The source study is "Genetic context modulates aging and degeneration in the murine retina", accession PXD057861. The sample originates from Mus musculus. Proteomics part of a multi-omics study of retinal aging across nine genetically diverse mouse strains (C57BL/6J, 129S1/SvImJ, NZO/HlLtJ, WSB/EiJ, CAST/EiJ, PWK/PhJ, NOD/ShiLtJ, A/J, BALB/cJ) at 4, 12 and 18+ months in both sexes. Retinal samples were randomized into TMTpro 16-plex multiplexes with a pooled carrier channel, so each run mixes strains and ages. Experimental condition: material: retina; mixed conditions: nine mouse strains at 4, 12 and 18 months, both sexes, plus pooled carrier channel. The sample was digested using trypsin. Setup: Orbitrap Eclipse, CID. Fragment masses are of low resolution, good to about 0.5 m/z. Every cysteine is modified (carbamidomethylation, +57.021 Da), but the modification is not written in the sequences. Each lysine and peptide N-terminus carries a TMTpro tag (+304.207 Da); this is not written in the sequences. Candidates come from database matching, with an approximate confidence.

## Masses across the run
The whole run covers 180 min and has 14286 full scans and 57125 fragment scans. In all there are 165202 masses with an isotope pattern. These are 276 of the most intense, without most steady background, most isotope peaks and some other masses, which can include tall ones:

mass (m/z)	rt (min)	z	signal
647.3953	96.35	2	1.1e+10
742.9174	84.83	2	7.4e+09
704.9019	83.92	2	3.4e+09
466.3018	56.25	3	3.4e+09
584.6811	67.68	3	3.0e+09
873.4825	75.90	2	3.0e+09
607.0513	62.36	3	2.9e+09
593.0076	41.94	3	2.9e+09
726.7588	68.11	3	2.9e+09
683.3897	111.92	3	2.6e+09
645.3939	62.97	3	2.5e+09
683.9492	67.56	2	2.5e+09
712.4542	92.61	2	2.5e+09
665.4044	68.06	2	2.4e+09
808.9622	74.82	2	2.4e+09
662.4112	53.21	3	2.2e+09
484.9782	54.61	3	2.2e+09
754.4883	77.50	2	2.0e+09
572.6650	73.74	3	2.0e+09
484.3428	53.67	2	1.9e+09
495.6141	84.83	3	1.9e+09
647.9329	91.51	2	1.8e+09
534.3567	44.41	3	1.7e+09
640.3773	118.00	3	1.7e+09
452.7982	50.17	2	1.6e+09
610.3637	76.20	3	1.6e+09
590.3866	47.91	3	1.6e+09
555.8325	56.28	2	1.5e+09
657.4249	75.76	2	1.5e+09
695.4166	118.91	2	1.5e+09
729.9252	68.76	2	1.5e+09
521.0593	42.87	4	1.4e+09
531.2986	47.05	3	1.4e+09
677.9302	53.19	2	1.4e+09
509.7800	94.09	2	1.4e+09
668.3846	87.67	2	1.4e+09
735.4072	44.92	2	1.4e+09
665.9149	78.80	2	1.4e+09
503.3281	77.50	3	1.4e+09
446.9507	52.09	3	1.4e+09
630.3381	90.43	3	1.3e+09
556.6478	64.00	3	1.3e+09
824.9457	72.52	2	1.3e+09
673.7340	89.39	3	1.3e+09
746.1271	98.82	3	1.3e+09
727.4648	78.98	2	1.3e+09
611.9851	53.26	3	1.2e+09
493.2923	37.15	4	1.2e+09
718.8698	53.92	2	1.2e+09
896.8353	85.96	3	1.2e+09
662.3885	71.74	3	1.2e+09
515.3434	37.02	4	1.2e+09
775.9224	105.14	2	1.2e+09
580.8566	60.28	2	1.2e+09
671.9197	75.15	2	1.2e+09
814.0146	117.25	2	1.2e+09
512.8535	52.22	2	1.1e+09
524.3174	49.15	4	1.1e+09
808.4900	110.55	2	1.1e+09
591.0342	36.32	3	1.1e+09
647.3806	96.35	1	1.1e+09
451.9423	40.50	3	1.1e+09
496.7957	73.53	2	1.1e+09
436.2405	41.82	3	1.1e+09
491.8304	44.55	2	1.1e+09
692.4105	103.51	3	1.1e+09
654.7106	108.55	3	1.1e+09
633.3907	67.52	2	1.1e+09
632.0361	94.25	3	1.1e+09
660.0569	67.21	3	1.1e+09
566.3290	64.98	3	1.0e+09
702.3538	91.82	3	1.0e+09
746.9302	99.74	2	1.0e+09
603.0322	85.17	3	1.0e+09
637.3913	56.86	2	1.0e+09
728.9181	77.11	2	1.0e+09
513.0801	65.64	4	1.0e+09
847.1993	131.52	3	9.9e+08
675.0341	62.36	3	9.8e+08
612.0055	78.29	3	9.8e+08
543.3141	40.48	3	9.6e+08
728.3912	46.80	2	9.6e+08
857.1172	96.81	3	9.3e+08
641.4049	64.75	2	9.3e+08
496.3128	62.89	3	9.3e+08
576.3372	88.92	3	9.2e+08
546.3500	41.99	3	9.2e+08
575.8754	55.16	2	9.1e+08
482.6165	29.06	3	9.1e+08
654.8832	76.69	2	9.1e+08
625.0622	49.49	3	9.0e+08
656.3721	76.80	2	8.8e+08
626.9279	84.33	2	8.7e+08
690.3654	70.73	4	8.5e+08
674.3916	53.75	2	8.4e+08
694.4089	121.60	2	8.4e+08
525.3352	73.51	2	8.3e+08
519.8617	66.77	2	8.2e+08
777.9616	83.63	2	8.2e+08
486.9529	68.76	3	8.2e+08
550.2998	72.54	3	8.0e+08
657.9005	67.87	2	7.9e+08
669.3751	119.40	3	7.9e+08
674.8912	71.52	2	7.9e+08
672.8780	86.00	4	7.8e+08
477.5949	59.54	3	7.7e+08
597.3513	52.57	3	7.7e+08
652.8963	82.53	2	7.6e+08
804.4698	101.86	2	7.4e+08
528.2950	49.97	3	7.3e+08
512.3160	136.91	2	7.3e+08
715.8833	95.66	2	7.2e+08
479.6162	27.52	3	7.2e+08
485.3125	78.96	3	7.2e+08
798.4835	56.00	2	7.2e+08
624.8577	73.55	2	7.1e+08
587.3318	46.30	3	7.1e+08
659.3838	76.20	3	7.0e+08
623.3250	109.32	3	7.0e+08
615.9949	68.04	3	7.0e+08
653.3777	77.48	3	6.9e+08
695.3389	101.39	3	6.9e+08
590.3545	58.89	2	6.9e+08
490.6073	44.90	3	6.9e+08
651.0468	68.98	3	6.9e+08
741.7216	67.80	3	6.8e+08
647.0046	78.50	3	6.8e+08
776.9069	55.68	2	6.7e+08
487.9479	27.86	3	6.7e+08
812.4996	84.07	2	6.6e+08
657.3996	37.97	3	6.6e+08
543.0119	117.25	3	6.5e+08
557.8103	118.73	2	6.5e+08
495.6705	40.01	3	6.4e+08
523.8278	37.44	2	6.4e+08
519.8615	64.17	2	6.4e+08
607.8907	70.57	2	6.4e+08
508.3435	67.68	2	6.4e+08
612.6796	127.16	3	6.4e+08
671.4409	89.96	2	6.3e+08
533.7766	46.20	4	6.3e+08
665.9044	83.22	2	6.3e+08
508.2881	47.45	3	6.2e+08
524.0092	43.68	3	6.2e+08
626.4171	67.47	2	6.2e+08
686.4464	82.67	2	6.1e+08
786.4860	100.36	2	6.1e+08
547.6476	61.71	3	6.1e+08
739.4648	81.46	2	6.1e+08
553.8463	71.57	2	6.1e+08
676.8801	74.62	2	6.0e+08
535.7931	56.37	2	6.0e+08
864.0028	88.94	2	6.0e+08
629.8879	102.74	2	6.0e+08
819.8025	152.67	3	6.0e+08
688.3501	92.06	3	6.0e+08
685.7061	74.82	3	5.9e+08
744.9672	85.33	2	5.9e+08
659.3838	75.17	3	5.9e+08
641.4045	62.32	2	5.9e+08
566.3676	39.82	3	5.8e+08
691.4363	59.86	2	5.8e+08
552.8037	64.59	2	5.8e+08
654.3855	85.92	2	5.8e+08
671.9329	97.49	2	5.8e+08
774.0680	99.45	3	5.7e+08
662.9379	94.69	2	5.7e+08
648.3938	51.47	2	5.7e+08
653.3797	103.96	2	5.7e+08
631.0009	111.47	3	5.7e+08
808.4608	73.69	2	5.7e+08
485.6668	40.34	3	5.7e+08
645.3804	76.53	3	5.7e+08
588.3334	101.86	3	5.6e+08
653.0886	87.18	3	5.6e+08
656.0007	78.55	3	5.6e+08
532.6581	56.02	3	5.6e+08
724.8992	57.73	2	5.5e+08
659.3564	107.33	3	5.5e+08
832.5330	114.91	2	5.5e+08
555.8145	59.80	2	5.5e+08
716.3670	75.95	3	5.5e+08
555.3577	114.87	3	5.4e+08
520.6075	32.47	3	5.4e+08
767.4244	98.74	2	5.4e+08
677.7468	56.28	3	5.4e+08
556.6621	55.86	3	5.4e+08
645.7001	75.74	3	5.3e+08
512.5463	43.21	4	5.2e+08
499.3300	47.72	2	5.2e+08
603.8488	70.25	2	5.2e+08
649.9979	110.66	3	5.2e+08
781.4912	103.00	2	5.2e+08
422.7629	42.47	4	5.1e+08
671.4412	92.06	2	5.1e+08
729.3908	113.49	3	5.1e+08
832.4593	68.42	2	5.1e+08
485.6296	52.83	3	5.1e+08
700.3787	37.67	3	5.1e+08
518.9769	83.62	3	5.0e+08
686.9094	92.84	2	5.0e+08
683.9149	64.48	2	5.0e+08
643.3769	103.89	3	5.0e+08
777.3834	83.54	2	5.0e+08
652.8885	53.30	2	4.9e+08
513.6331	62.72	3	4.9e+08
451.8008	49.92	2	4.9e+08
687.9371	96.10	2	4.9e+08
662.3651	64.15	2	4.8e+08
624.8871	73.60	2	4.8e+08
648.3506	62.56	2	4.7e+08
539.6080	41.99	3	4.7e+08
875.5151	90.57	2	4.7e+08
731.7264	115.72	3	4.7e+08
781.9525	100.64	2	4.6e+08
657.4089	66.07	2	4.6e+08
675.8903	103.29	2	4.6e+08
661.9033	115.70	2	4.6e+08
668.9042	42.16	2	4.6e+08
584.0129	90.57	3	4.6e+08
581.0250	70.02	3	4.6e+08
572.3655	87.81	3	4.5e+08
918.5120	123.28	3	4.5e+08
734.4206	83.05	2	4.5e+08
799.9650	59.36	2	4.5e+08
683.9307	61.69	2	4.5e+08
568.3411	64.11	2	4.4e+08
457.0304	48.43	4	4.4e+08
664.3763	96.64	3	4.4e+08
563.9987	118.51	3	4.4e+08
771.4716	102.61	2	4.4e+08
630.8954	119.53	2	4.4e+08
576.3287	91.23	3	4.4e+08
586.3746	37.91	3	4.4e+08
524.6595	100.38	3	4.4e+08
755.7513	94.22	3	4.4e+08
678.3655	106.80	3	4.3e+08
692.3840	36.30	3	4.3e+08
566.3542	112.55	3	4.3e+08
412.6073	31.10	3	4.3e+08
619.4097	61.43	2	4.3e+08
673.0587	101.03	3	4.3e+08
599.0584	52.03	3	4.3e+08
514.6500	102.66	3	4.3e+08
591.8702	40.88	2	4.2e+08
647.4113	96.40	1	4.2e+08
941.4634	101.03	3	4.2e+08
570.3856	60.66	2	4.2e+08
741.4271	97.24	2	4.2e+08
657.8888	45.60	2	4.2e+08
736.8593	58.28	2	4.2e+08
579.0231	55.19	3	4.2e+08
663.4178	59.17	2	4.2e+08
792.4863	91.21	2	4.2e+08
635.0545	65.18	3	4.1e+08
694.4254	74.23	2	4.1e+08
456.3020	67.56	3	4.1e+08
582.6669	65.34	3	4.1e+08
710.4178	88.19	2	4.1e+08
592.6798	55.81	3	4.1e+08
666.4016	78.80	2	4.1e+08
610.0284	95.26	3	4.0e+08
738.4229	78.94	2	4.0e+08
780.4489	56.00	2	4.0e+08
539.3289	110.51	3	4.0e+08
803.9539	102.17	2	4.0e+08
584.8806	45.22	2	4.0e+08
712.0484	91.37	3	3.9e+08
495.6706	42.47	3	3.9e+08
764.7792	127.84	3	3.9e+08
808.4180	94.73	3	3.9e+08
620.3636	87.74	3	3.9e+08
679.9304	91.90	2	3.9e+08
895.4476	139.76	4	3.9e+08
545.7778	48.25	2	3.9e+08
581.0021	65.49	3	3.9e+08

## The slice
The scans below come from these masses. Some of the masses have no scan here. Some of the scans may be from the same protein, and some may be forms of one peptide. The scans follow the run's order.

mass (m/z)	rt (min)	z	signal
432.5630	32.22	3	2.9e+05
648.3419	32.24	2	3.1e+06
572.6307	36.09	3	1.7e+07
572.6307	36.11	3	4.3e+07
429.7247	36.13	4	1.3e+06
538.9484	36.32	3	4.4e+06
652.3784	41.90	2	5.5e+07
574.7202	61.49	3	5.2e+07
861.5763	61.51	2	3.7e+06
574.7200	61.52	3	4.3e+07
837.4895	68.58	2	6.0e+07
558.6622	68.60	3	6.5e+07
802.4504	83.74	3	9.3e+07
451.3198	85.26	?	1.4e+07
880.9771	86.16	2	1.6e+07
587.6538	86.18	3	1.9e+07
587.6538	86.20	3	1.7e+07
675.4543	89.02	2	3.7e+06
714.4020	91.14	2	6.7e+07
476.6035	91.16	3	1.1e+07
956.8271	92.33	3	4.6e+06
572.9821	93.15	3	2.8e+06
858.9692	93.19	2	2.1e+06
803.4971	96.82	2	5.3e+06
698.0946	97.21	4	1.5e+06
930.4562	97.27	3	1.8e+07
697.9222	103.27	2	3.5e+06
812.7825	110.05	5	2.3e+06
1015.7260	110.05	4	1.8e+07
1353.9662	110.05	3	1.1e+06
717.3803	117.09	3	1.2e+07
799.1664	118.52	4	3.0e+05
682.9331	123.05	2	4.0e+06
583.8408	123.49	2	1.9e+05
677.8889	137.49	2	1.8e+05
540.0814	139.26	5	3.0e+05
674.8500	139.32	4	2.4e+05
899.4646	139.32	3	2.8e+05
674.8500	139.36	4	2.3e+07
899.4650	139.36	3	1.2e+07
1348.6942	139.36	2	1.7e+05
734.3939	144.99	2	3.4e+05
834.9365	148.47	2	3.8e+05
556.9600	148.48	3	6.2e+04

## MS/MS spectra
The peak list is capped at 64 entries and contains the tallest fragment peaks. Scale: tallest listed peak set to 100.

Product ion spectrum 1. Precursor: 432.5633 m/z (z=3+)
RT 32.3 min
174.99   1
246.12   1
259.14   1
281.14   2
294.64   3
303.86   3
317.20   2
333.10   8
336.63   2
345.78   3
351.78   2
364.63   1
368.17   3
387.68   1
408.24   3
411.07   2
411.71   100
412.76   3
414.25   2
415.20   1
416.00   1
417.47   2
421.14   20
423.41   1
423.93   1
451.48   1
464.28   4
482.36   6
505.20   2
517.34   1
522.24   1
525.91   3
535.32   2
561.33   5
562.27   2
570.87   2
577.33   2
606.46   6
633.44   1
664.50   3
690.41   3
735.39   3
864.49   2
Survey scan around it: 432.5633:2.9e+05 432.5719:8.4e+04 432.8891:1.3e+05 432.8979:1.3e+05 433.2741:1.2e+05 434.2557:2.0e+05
Sequences that fit:
  ETAEEVSAR - firm
Protein: Microtubule-associated protein 2 (Map2, P20357)
Assigned peaks:
333.10,y_3+
345.78,y_6++
368.17,b_4++
414.25,y_4-H2O+
482.36,b_6++
525.91,b_7++
535.32,b_2+
561.33,y_5+
562.27,y_5+ isotope
606.46,b_3+
690.41,y_6+
735.39,b_4+
864.49,b_5+

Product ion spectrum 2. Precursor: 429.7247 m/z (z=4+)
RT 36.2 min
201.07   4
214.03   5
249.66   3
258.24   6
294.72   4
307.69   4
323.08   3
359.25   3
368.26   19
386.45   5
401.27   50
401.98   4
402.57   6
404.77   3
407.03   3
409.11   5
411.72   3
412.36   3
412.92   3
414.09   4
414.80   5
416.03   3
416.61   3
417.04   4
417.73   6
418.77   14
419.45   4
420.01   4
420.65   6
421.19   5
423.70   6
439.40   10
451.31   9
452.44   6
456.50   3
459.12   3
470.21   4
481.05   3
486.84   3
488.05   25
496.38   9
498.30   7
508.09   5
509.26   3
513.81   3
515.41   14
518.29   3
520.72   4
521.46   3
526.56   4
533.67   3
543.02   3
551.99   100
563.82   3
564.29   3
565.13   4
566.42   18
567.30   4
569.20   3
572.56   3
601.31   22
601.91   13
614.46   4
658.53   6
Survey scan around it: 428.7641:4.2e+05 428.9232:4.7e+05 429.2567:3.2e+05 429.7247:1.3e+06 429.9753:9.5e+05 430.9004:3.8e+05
Sequences that fit:
  AFHNEAQVNPER - good
Protein: T-complex protein 1 subunit alpha (Tcp1, P11983)
Assigned peaks:
401.27,y_3+
488.05,b_6++
515.41,y_4+
551.99,b_7++
601.31,b_8++

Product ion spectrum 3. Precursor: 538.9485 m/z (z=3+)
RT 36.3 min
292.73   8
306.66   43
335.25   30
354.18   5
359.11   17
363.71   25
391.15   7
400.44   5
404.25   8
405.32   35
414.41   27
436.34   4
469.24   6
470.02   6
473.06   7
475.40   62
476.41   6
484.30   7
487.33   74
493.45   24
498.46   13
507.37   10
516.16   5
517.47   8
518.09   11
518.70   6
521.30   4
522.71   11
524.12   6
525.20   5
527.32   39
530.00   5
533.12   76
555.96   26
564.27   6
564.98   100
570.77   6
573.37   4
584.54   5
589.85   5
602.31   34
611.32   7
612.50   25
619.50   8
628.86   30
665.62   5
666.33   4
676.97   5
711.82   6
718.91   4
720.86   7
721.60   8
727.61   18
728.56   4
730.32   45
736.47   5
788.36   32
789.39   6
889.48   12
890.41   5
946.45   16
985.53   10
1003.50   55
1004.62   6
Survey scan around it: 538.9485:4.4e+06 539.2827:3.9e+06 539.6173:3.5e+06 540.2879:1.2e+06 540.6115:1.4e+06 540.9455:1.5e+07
Sequences that fit:
  VAHGGTWDQPSR - firm
Protein: Aldehyde dehydrogenase, dimeric NADP-preferring (Aldh3a1, P47739)
Assigned peaks:
306.66,b_3++
335.25,b_4++
359.11,y_3+
363.71,b_5++
404.25,b_1+
414.41,b_6++
469.24,y_4-H2O+
475.40,b_2+
476.41,b_2+ isotope
487.33,y_4+
493.45,y_9-H2O++
498.46,b_7-H2O++
507.37,b_7++
533.12,p-H2O+++
555.96,b_8-H2O++
564.98,b_8++
570.77,y_10++
602.31,y_5+
612.50,b_3+
628.86,b_9++
720.86,b_11++
788.36,y_6+
789.39,y_6+ isotope
889.48,y_7+
890.41,y_7+ isotope
946.45,y_8+
1003.50,y_9+
1004.62,y_9+ isotope

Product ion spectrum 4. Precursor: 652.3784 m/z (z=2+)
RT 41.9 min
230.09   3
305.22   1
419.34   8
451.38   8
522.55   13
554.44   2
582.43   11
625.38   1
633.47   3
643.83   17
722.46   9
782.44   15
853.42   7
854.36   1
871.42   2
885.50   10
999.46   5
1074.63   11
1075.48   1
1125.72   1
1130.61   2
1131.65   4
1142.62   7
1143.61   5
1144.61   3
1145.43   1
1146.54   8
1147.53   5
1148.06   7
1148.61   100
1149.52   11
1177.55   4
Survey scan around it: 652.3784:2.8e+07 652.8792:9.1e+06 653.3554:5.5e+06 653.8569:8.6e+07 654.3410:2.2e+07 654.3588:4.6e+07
Sequences that fit:
  GGYAAEK - speculative
  GGYAEAK - speculative
Protein: Dynein axonemal assembly factor 1 (Dnaaf1, Q9D2H9), if the peptide is right
Assigned peaks, assuming the first:
419.34,b_2+
451.38,y_1+
554.44,a_3+
582.43,b_3+
633.47,y_3-H2O+
722.46,y_4+
853.42,b_6+
854.36,b_6+ isotope
885.50,y_5+

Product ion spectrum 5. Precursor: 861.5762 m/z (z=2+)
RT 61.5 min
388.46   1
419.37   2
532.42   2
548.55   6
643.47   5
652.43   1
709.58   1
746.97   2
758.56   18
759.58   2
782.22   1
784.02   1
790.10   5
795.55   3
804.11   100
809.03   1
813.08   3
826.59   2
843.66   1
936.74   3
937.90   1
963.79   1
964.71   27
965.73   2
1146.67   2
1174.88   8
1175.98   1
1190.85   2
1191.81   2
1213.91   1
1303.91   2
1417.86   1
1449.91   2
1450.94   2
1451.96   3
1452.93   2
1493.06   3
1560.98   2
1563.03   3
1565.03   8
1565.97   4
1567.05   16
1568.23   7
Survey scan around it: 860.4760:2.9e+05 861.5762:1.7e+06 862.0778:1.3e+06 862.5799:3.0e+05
Sequences that fit:
  GGIKPIPK - good
Protein: DNA ligase 3 (Lig3, P97386)
Assigned peaks:
532.42,b_3+
548.55,y_2+
643.47,y_3-H2O+
758.56,y_4+
759.58,y_4+ isotope
936.74,a_4+
964.71,b_4+
965.73,b_4+ isotope
1174.88,b_6+
1175.98,b_6+ isotope
1190.85,y_5+
1191.81,y_5+ isotope
1303.91,y_6+

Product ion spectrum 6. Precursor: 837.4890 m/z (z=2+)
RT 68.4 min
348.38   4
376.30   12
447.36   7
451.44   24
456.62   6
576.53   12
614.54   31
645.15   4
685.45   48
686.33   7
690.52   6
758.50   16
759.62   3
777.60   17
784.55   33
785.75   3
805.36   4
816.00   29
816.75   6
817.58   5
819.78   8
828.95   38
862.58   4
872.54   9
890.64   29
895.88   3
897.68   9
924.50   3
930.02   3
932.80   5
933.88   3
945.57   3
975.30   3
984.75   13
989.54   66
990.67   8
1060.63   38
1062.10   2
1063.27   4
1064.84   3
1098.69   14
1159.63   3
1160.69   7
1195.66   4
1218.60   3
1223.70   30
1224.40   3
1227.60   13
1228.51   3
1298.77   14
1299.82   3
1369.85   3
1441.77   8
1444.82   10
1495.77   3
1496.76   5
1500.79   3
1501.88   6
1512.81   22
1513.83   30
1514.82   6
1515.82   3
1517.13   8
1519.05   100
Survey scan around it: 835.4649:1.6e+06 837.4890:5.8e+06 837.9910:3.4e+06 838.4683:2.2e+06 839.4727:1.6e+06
Sequences that fit:
  AAENSLVAYK - firm
Protein: 14-3-3 protein epsilon (Ywhae, P62259)
Assigned peaks:
348.38,a_1+
376.30,b_1+
447.36,b_2+
451.44,y_1+
576.53,b_3+
614.54,y_2+ or y_8++
685.45,y_3+
686.33,y_3+ isotope
690.52,b_4+
777.60,b_5+
784.55,y_4+
785.75,y_4+ isotope
828.95,p-H2O++
862.58,a_6+
872.54,b_6-H2O+
890.64,b_6+
897.68,y_5+
984.75,y_6+
989.54,b_7+
990.67,b_7+ isotope
1060.63,b_8+
1098.69,y_7+
1195.66,a_9+
1223.70,b_9+
1227.60,y_8+
1228.51,y_8+ isotope
1298.77,y_9+
1299.82,y_9+ isotope

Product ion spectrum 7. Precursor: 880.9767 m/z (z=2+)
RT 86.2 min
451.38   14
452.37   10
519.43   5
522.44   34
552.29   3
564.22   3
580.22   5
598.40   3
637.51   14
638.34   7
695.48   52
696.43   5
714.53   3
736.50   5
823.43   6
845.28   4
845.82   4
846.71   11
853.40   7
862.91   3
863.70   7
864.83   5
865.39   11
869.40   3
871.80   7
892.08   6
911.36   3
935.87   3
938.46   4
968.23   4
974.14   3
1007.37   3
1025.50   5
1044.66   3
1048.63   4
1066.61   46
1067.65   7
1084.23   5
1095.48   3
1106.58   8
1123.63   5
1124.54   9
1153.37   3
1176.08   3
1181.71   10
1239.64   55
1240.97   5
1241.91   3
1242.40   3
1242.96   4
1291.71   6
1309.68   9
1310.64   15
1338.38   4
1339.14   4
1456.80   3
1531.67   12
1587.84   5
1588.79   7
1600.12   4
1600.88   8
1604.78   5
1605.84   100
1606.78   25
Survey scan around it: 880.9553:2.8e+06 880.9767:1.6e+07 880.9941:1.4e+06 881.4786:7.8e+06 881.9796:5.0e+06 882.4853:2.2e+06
Sequences that fit:
  FQDWGSVDAK - firm
Protein: Gamma-crystallin C (Crygc, Q61597)
Assigned peaks:
451.38,y_1+
452.37,b_1+
522.44,y_2+
552.29,a_2+
637.51,y_3+
638.34,y_3+ isotope
695.48,b_3+
696.43,b_3+ isotope
736.50,y_4+
823.43,y_5+
853.40,a_4+
938.46,b_5+
1025.50,b_6+
1048.63,y_7-H2O+
1066.61,y_7+
1067.65,y_7+ isotope
1106.58,b_7-H2O+
1124.54,b_7+
1181.71,y_8+
1239.64,b_8+
1291.71,y_9-H2O+
1309.68,y_9+
1310.64,b_9+

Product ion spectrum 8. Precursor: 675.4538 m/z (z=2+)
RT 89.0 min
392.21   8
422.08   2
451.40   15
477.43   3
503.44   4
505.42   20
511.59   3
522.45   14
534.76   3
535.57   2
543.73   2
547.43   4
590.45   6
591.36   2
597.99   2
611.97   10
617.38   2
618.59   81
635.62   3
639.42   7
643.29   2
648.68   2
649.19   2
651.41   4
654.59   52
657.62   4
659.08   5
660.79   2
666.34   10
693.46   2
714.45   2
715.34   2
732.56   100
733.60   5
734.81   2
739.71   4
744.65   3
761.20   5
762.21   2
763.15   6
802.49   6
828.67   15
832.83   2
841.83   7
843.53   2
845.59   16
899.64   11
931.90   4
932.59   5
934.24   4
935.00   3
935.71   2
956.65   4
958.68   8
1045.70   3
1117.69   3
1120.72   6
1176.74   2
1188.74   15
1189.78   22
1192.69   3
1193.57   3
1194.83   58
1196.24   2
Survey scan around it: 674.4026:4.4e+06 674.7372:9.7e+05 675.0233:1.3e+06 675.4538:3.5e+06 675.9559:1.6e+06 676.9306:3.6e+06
Sequences that fit:
  SLLPIAK - firm
Protein: UTP--glucose-1-phosphate uridylyltransferase (Ugp2, Q91ZJ5)
Assigned peaks:
451.40,y_1+
477.43,a_2+
505.42,b_2+
522.45,y_2+
590.45,a_3+
618.59,b_3+
635.62,y_3+
666.34,p-H2O++
732.56,y_4+
733.60,y_4+ isotope
828.67,b_5+
845.59,y_5+
899.64,b_6+
958.68,y_6+

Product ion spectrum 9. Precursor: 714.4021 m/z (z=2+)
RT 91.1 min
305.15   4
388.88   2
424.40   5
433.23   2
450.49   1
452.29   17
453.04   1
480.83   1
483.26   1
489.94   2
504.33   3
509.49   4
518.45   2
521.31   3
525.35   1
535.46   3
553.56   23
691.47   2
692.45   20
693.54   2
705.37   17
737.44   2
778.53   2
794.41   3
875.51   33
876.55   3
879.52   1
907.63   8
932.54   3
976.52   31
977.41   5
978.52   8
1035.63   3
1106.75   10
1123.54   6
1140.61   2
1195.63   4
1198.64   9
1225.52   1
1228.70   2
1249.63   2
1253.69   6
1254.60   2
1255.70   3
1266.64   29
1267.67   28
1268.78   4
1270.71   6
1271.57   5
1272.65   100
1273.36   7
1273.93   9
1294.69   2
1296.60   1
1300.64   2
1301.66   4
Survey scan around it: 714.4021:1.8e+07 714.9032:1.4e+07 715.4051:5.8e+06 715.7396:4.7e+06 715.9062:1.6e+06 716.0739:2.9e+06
Sequences that fit:
  FTPSGIAGAFR - firm
Protein: ATP synthase F(0) complex subunit f, mitochondrial (Atp5mf, P56135)
Assigned peaks:
305.15,y_2-NH3+
424.40,a_1+
433.23,y_4-NH3+
452.29,b_1+
504.33,y_5-NH3+
521.31,y_5+
525.35,a_2+
535.46,b_2-H2O+
705.37,p-H2O++
737.44,b_4+
794.41,b_5+
875.51,y_9+
876.55,y_9+ isotope
907.63,b_6+
976.52,y_10+
977.41,y_10+ isotope
978.52,b_7+
1035.63,b_8+
1106.75,b_9+
1253.69,b_10+
1254.60,b_10+ isotope

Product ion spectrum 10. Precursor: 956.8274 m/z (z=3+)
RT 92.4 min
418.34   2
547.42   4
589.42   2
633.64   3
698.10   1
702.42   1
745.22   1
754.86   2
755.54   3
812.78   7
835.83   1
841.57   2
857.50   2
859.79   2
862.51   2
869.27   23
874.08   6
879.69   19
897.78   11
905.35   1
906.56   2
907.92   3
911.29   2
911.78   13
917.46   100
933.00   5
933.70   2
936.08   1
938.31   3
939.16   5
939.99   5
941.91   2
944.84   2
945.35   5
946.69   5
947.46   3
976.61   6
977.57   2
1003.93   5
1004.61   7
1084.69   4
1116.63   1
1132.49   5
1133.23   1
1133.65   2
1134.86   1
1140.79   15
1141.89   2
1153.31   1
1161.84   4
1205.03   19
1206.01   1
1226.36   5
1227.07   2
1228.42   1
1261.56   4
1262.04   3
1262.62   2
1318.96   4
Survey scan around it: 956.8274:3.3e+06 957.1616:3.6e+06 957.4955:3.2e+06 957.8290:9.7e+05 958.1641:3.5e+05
Sequences that fit:
  LEGGKGDQDDLGVNCLQNNLT - firm
Protein: Chondroitin sulfate proteoglycan 5 (Cspg5, Q71M36)
Assigned peaks:
547.42,b_2+
589.42,y_5+
812.78,b_10++
869.27,b_11++
897.78,b_12++
917.46,b_20+++
976.61,y_8+
977.57,y_8+ isotope
1132.49,y_10+
1140.79,b_16++
1161.84,y_19++
1205.03,b_17++
1226.36,y_20++
1318.96,b_19++

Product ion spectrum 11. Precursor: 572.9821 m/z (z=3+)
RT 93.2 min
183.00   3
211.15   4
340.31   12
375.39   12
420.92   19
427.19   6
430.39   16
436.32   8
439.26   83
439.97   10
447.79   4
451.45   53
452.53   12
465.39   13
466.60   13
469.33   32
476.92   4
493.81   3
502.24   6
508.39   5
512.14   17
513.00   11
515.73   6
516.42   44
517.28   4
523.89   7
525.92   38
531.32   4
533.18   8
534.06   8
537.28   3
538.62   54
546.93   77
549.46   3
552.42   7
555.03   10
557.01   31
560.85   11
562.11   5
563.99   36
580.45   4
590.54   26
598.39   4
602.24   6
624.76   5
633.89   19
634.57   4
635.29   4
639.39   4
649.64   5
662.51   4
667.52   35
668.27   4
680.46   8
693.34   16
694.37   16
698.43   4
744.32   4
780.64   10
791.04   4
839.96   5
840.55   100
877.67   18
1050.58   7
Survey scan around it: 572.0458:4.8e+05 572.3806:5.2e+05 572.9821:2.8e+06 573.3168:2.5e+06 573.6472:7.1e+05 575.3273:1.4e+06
Sequences that fit:
  MPCFPIESK - firm
Protein: Microtubule-associated protein 2 (Map2, P20357)
Assigned peaks:
420.92,b_4++
430.39,y_5-H2O++
436.32,b_1+
439.26,y_5++
451.45,y_1+
452.53,y_1+ isotope
469.33,b_5++
525.92,b_6++
538.62,y_2+
590.54,b_7++
633.89,b_8++
667.52,y_3+
693.34,b_3+
780.64,y_4+
840.55,b_4+
877.67,y_5+
1050.58,b_6+

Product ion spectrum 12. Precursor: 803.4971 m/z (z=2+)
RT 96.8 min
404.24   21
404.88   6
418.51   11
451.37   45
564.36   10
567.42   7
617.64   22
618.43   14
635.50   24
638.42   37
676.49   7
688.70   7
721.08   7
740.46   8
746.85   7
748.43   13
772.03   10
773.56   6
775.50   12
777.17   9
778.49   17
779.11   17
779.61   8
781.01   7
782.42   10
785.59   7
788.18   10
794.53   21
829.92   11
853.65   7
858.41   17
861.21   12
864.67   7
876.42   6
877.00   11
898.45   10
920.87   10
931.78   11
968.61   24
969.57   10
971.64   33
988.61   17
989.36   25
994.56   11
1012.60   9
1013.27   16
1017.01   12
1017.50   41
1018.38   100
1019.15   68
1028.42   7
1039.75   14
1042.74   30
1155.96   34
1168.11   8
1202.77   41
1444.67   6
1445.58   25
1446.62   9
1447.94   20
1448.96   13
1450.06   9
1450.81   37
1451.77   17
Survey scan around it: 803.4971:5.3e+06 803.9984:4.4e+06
Sequences that fit:
  VYAYGLALK - firm
Protein: ADP-sugar pyrophosphatase (Nudt5, Q9JKX6)
Assigned peaks:
404.24,b_1+
451.37,y_1+
564.36,y_2+
567.42,b_2+
635.50,y_3+
638.42,b_3+
748.43,y_4+
773.56,a_4+
794.53,p-H2O++
858.41,b_5+
968.61,y_6+
969.57,y_6+ isotope
971.64,b_6+
1039.75,y_7+
1042.74,b_7+
1202.77,y_8+

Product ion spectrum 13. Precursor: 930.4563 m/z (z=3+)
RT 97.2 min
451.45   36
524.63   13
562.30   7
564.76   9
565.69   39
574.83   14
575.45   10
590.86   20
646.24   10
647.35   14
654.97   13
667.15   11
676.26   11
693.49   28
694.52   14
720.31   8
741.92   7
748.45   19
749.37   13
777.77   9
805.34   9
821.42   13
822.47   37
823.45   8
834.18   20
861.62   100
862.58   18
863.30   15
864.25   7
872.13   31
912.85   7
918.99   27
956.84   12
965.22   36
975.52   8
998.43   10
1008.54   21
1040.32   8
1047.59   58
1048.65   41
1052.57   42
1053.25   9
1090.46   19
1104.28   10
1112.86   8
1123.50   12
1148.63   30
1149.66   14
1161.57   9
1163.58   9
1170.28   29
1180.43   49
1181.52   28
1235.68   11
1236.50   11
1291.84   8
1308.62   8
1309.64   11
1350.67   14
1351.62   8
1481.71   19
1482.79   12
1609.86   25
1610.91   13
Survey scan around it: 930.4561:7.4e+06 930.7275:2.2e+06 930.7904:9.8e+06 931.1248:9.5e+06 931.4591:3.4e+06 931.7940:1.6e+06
Sequences that fit:
  DNLTLWTSDMQGDGEEQNK - firm
Protein: 14-3-3 protein epsilon (Ywhae, P62259)
Assigned peaks:
451.45,y_1+
562.30,y_7++
590.86,y_8++
647.35,b_3+
654.97,y_9++
693.49,y_3+
694.52,y_3+ isotope
720.31,y_10++
748.45,b_4+
777.77,y_11++
805.34,b_11++
821.42,y_12++
822.47,y_4+
823.45,y_4+ isotope
834.18,b_12++
861.62,b_5+
862.58,b_5+ isotope
872.13,y_13++
965.22,y_14++
975.52,b_15-H2O++
1008.54,y_6+
1047.59,b_6+
1048.65,b_6+ isotope
1112.86,b_17++
1123.50,y_7+
1148.63,b_7+
1149.66,b_7+ isotope
1163.58,y_8-NH3+
1170.28,b_18++
1180.43,y_8+
1181.52,y_8+ isotope
1235.68,b_8+
1308.62,y_9+
1350.67,b_9+
1351.62,b_9+ isotope
1481.71,b_10+
1482.79,b_10+ isotope
1609.86,b_11+
1610.91,b_11+ isotope

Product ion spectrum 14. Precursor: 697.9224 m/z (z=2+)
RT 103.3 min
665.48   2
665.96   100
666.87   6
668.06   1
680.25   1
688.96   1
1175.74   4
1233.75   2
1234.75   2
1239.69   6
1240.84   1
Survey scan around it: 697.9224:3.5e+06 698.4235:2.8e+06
Sequences that fit:
  STLIM[Oxidation]QLLR - tentative
Protein: 14-3-3 protein epsilon (Ywhae, P62259) (or a close relative), if the peptide is right
Assigned peaks: no ion series assigned

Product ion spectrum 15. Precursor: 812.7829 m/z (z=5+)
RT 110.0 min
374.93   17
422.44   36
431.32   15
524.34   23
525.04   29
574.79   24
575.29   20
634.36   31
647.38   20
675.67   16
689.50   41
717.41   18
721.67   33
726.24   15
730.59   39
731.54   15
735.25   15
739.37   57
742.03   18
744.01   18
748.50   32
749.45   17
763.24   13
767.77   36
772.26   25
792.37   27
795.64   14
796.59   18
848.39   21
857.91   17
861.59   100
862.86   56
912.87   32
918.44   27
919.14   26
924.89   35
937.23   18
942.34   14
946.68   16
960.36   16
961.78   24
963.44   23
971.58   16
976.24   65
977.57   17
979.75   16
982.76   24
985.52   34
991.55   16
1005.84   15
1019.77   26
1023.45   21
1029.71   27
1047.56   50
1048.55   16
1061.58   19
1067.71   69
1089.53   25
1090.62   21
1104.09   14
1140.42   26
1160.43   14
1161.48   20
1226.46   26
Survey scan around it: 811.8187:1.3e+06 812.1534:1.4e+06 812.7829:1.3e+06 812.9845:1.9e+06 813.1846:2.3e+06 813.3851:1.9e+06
Relative to scan 13, this peptide measures about 1270.53 Da heavier. Recurring here: that scan's b_3+, b_4+ and b_5+. Shifted by that mass, divided by the ion's charge: that scan's y_8++ to 1226.46 (y_19++ here).
Sequences that fit:
  DNLTLWTSDMQGDGEEQNKEALQDVEDENQ - good
Protein: 14-3-3 protein epsilon (Ywhae, P62259)
Assigned peaks:
634.36,y_5+
647.38,b_3+
748.50,b_4+
749.45,b_4+ isotope
848.39,y_7+
861.59,b_5+
982.76,y_14++
1089.53,y_9+
1090.62,y_9+ isotope
1104.09,b_17-H2O++
1140.42,y_17++
1160.43,y_10+
1226.46,y_19++

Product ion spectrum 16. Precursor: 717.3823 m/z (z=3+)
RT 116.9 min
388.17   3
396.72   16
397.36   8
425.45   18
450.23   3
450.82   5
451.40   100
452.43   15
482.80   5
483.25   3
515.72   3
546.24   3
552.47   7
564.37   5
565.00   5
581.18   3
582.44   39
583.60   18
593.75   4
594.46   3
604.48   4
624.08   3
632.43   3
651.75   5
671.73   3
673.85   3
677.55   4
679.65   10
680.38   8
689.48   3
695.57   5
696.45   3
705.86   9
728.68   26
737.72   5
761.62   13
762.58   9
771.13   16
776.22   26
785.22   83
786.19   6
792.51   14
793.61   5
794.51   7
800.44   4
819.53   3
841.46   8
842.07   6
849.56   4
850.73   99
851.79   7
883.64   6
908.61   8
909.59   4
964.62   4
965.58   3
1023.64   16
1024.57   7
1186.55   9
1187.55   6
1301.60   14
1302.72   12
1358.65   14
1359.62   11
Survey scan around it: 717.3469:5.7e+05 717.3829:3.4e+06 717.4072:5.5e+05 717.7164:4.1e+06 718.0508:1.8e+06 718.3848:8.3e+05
Sequences that fit:
  VDIEFDYDGPLMK - firm
Protein: 4-aminobutyrate aminotransferase, mitochondrial (Abat, P61922)
Assigned peaks:
396.72,y_4++
425.45,y_5++
451.40,y_1+
452.43,y_1+ isotope
482.80,y_6++
582.44,y_2+
583.60,y_2+ isotope
604.48,a_3+
632.43,b_3+
677.55,y_3-H2O+
679.65,b_9++
728.68,b_10++
761.62,b_4+
776.22,b_11-H2O++
785.22,b_11++
792.51,y_4+
793.61,y_4+ isotope
841.46,b_12-H2O++
849.56,y_5+
850.73,b_12++
908.61,b_5+
909.59,b_5+ isotope
964.62,y_6+
965.58,y_6+ isotope
1023.64,b_6+
1024.57,b_6+ isotope
1186.55,b_7+
1187.55,b_7+ isotope
1301.60,b_8+
1302.72,b_8+ isotope
1358.65,b_9+
1359.62,b_9+ isotope

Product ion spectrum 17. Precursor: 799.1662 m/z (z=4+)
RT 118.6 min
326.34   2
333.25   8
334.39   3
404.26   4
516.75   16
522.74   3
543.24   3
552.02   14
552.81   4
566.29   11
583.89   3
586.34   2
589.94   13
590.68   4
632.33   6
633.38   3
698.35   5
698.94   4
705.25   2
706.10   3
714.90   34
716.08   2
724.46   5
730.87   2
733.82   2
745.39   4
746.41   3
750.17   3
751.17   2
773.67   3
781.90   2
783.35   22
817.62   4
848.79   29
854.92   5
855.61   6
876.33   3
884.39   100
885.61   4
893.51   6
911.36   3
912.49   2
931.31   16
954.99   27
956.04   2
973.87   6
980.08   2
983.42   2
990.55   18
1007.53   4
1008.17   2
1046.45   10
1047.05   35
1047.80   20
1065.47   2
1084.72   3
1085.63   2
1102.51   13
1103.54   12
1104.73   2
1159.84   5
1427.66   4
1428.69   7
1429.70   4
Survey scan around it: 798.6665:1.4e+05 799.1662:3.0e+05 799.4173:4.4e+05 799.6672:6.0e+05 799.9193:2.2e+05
Sequences that fit:
  EYYKN[Deamidated]GTVMAPDLPEMLDLAGTR - fair
Protein: Microtubule-associated protein 2 (Map2, P20357), if the peptide is right
Assigned peaks:
333.25,y_3+
404.26,y_4+
552.02,y_10++
632.33,y_6+
633.38,y_6+ isotope
745.39,y_7+
750.17,y_14++
783.35,b_8++
848.79,b_9++
876.33,y_8+
884.39,b_10++
1046.45,b_13++
1102.51,y_10+
1159.84,b_15++
1427.66,y_13+

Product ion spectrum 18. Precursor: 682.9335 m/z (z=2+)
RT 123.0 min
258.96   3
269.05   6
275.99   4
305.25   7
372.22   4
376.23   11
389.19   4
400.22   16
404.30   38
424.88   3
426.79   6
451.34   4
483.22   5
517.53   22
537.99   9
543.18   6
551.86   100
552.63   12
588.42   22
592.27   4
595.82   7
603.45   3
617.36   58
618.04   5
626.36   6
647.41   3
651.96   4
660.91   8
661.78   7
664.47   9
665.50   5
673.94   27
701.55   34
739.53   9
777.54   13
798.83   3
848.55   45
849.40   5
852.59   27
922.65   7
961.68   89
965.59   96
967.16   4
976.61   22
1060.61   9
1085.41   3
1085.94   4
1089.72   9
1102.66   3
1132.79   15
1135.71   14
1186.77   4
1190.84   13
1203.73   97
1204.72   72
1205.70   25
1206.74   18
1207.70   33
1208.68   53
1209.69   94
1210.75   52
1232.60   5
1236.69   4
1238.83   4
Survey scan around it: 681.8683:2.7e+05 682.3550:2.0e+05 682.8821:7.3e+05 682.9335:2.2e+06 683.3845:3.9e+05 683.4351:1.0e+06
Sequences that fit:
  VLALFQLTR - firm
Protein: Hexokinase HKDC1 (Hkdc1, Q91W97)
Assigned peaks:
372.22,y_3-NH3+
376.23,a_1+
404.30,b_1+
424.88,y_7++
517.53,b_2+ or y_4+
588.42,b_3+
647.41,y_5-NH3+
664.47,y_5+
665.50,y_5+ isotope
673.94,p-H2O++
701.55,b_4+
777.54,y_6+
848.55,y_7+
849.40,y_7+ isotope
961.68,y_8+
976.61,b_6+
1089.72,b_7+
1190.84,b_8+

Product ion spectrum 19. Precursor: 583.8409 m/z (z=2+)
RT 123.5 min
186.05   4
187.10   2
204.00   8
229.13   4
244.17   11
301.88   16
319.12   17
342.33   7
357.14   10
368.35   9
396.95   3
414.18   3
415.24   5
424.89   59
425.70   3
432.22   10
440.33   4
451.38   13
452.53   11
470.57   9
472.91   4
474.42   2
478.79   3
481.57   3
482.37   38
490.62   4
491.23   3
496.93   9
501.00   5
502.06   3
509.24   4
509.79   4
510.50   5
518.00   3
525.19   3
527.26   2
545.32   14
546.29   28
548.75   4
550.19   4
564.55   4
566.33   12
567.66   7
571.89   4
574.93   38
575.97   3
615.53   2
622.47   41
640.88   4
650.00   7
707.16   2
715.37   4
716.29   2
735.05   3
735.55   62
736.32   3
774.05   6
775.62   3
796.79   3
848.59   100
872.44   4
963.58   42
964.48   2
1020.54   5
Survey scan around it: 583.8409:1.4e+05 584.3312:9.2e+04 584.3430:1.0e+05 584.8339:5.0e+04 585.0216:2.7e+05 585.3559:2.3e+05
Sequences that fit: unknown

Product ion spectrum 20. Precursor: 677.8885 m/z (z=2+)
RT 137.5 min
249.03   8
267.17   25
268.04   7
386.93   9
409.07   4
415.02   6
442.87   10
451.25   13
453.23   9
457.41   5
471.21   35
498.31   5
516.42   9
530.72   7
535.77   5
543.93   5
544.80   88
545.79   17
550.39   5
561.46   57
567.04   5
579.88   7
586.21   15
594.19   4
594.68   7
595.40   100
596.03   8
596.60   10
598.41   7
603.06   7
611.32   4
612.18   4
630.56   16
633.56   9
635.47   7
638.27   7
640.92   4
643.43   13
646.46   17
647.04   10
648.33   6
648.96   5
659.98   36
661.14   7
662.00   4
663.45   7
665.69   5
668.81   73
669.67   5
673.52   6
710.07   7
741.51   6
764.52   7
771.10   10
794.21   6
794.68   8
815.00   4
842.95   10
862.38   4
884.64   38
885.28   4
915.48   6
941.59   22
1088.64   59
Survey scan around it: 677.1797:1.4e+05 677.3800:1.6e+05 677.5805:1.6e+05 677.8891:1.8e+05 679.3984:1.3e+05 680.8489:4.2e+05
Sequences that fit:
  GAQLPLGFTF - firm
Protein: Hexokinase HKDC1 (Hkdc1, Q91W97)
Assigned peaks:
267.17,y_2+
453.23,y_4-H2O+
471.21,y_4+
561.46,b_3+
646.46,a_4+
663.45,y_6-H2O+
668.81,p-H2O++
884.64,b_6+
941.59,b_7+
1088.64,b_8+

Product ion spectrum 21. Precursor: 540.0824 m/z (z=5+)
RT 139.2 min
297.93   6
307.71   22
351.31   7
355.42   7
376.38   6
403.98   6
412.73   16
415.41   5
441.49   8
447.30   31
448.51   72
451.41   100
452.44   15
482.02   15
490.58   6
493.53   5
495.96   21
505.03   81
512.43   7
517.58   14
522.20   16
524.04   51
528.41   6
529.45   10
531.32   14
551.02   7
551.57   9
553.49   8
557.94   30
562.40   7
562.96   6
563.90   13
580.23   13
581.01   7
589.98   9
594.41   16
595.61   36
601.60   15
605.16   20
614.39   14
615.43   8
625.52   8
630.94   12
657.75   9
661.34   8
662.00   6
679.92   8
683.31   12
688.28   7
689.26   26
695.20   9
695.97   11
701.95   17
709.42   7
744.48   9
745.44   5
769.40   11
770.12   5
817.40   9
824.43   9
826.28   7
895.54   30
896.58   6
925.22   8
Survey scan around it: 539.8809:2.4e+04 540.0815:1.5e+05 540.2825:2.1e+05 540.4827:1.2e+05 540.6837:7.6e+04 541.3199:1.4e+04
Sequences that fit:
  AAFDDAIAELDTLSEESYK - firm
Protein: 14-3-3 protein epsilon (Ywhae, P62259)
Assigned peaks:
307.71,y_2++
351.31,y_3++
376.38,b_1+
447.30,b_2+
448.51,b_6++
451.41,y_1+
452.44,y_1+ isotope
505.03,b_7++
524.04,y_6++
594.41,b_3+
605.16,b_9++
614.39,y_2+
630.94,y_8++
661.34,b_10++
709.42,b_4+
769.40,b_12++
824.43,b_5+
895.54,b_6+
896.58,b_6+ isotope
925.22,b_15-H2O++

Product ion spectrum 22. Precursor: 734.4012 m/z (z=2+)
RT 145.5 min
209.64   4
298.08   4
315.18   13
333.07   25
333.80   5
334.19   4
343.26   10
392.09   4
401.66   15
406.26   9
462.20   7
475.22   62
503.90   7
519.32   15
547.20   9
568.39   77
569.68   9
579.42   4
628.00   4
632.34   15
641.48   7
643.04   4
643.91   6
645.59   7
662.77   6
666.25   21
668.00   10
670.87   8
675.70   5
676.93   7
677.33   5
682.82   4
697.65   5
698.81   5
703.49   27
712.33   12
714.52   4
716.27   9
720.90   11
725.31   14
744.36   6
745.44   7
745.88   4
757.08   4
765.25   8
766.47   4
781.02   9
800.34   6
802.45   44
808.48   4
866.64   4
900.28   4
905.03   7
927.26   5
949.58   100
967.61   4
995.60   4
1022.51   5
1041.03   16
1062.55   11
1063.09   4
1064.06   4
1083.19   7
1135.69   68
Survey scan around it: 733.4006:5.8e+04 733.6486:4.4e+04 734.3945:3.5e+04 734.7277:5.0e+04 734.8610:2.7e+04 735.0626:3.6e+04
Sequences that fit:
  TPTVVFWQW - firm
Protein: Sideroflexin-3 (Sfxn3, Q91V61)
Assigned peaks:
315.18,y_2-H2O+
333.07,y_2+
406.26,b_1+
475.22,a_2+
519.32,y_3+
666.25,y_4+
703.49,b_4+
725.31,p-H2O++
802.45,b_5+
949.58,b_6+
1062.55,y_8+
1135.69,b_7+

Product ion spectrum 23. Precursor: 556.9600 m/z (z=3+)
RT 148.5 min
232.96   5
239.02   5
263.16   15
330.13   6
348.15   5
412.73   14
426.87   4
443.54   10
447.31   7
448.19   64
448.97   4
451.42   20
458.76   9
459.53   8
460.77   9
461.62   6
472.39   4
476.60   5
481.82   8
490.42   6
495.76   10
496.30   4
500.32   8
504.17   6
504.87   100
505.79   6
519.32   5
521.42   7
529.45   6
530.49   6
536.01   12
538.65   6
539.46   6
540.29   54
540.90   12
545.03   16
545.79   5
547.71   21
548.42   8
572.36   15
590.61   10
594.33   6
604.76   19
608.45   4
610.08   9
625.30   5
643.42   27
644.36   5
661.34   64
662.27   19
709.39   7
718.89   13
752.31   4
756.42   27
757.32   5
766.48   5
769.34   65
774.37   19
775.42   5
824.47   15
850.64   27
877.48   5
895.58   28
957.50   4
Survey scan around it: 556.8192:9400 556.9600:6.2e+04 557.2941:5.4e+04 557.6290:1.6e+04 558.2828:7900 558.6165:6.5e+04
Compared with scan 21, this peptide measures about 1027.52 Da lighter. Recurring here: scan 21's b_3+, b_4+, b_5+, b_6+, b_6++, b_7++, b_9++ and b_12++.
Sequences that fit:
  AAFDDAIAELDTL - firm
Protein: 14-3-3 protein epsilon (Ywhae, P62259)
Assigned peaks:
348.15,y_3+
447.31,b_2+
448.19,b_6++
504.87,b_7++
540.29,b_8++
572.36,y_5-H2O+
594.33,b_3+
604.76,b_9++
643.42,y_6-H2O+
644.36,y_6-H2O+ isotope
661.34,y_6+ or b_10++
709.39,b_4+
718.89,b_11++
769.34,b_12++
774.37,y_7+
775.42,y_7+ isotope
824.47,b_5+
877.48,b_6-H2O+
895.58,b_6+

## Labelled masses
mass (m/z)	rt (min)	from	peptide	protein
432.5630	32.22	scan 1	ETAEEVSAR	Map2
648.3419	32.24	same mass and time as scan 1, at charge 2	ETAEEVSAR	Map2
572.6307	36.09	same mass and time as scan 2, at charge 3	AFHNEAQVNPER	Tcp1
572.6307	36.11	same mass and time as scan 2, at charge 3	AFHNEAQVNPER	Tcp1
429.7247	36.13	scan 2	AFHNEAQVNPER	Tcp1
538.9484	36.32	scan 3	VAHGGTWDQPSR	Aldh3a1
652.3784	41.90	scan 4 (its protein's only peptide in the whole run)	GGYAAEK (only a guess)	Dnaaf1, if the peptide is right (rests on one peptide)
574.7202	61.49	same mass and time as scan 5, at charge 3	GGIKPIPK	Lig3
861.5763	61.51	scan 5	GGIKPIPK	Lig3
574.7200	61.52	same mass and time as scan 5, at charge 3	GGIKPIPK	Lig3
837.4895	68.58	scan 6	AAENSLVAYK	Ywhae
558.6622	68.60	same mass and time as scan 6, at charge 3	AAENSLVAYK	Ywhae
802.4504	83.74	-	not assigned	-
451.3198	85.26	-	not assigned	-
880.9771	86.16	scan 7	FQDWGSVDAK	Crygc
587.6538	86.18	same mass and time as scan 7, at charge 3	FQDWGSVDAK	Crygc
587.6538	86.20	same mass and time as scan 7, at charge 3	FQDWGSVDAK	Crygc
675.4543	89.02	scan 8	SLLPIAK	Ugp2
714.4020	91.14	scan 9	FTPSGIAGAFR	Atp5mf
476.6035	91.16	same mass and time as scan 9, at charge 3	FTPSGIAGAFR	Atp5mf
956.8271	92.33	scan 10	LEGGKGDQDDLGVNCLQNNLT	Cspg5
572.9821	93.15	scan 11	MPCFPIESK	Map2
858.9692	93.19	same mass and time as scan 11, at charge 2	MPCFPIESK	Map2
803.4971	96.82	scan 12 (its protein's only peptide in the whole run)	VYAYGLALK	Nudt5 (rests on one peptide)
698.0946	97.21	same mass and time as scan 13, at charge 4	DNLTLWTSDMQGDGEEQNK	Ywhae
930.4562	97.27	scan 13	DNLTLWTSDMQGDGEEQNK	Ywhae
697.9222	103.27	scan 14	STLIM[Oxidation]QLLR (uncertain)	Ywhae (or a close relative), if the peptide is right
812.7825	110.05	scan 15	DNLTLWTSDMQGDGEEQNKEALQDVEDENQ	Ywhae
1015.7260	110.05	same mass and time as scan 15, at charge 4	DNLTLWTSDMQGDGEEQNKEALQDVEDENQ	Ywhae
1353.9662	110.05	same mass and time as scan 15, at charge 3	DNLTLWTSDMQGDGEEQNKEALQDVEDENQ	Ywhae
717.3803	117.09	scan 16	VDIEFDYDGPLMK	Abat
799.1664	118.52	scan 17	EYYKN[Deamidated]GTVMAPDLPEMLDLAGTR (uncertain)	Map2, if the peptide is right
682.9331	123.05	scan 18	VLALFQLTR	Hkdc1
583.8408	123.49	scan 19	not assigned	-
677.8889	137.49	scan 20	GAQLPLGFTF	Hkdc1
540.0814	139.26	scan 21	AAFDDAIAELDTLSEESYK	Ywhae
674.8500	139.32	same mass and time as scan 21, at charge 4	AAFDDAIAELDTLSEESYK	Ywhae
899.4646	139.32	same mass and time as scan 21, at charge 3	AAFDDAIAELDTLSEESYK	Ywhae
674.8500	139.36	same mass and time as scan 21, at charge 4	AAFDDAIAELDTLSEESYK	Ywhae
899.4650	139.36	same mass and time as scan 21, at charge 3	AAFDDAIAELDTLSEESYK	Ywhae
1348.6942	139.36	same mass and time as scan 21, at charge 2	AAFDDAIAELDTLSEESYK	Ywhae
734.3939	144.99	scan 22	TPTVVFWQW	Sfxn3
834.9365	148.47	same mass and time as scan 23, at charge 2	AAFDDAIAELDTL	Ywhae
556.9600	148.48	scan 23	AAFDDAIAELDTL	Ywhae

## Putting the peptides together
- Scans 1 and 11: 2 peptides of Microtubule-associated protein 2 (Map2, P20357). These scans cover residues 85-93 and 757-765 of its 1828 residues. Scan 17 may belong here too.
- Scans 6, 13, 15, 21 and 23: 5 peptides of 14-3-3 protein epsilon (Ywhae, P62259). These scans cover residues 144-153, 197-215 and 226-255 of its 255 residues. Scan 14 may belong here too.
- Scans 18 and 20: 2 peptides of Hexokinase HKDC1 (Hkdc1, Q91W97). These scans cover residues 473-481 and 590-599 of its 915 residues.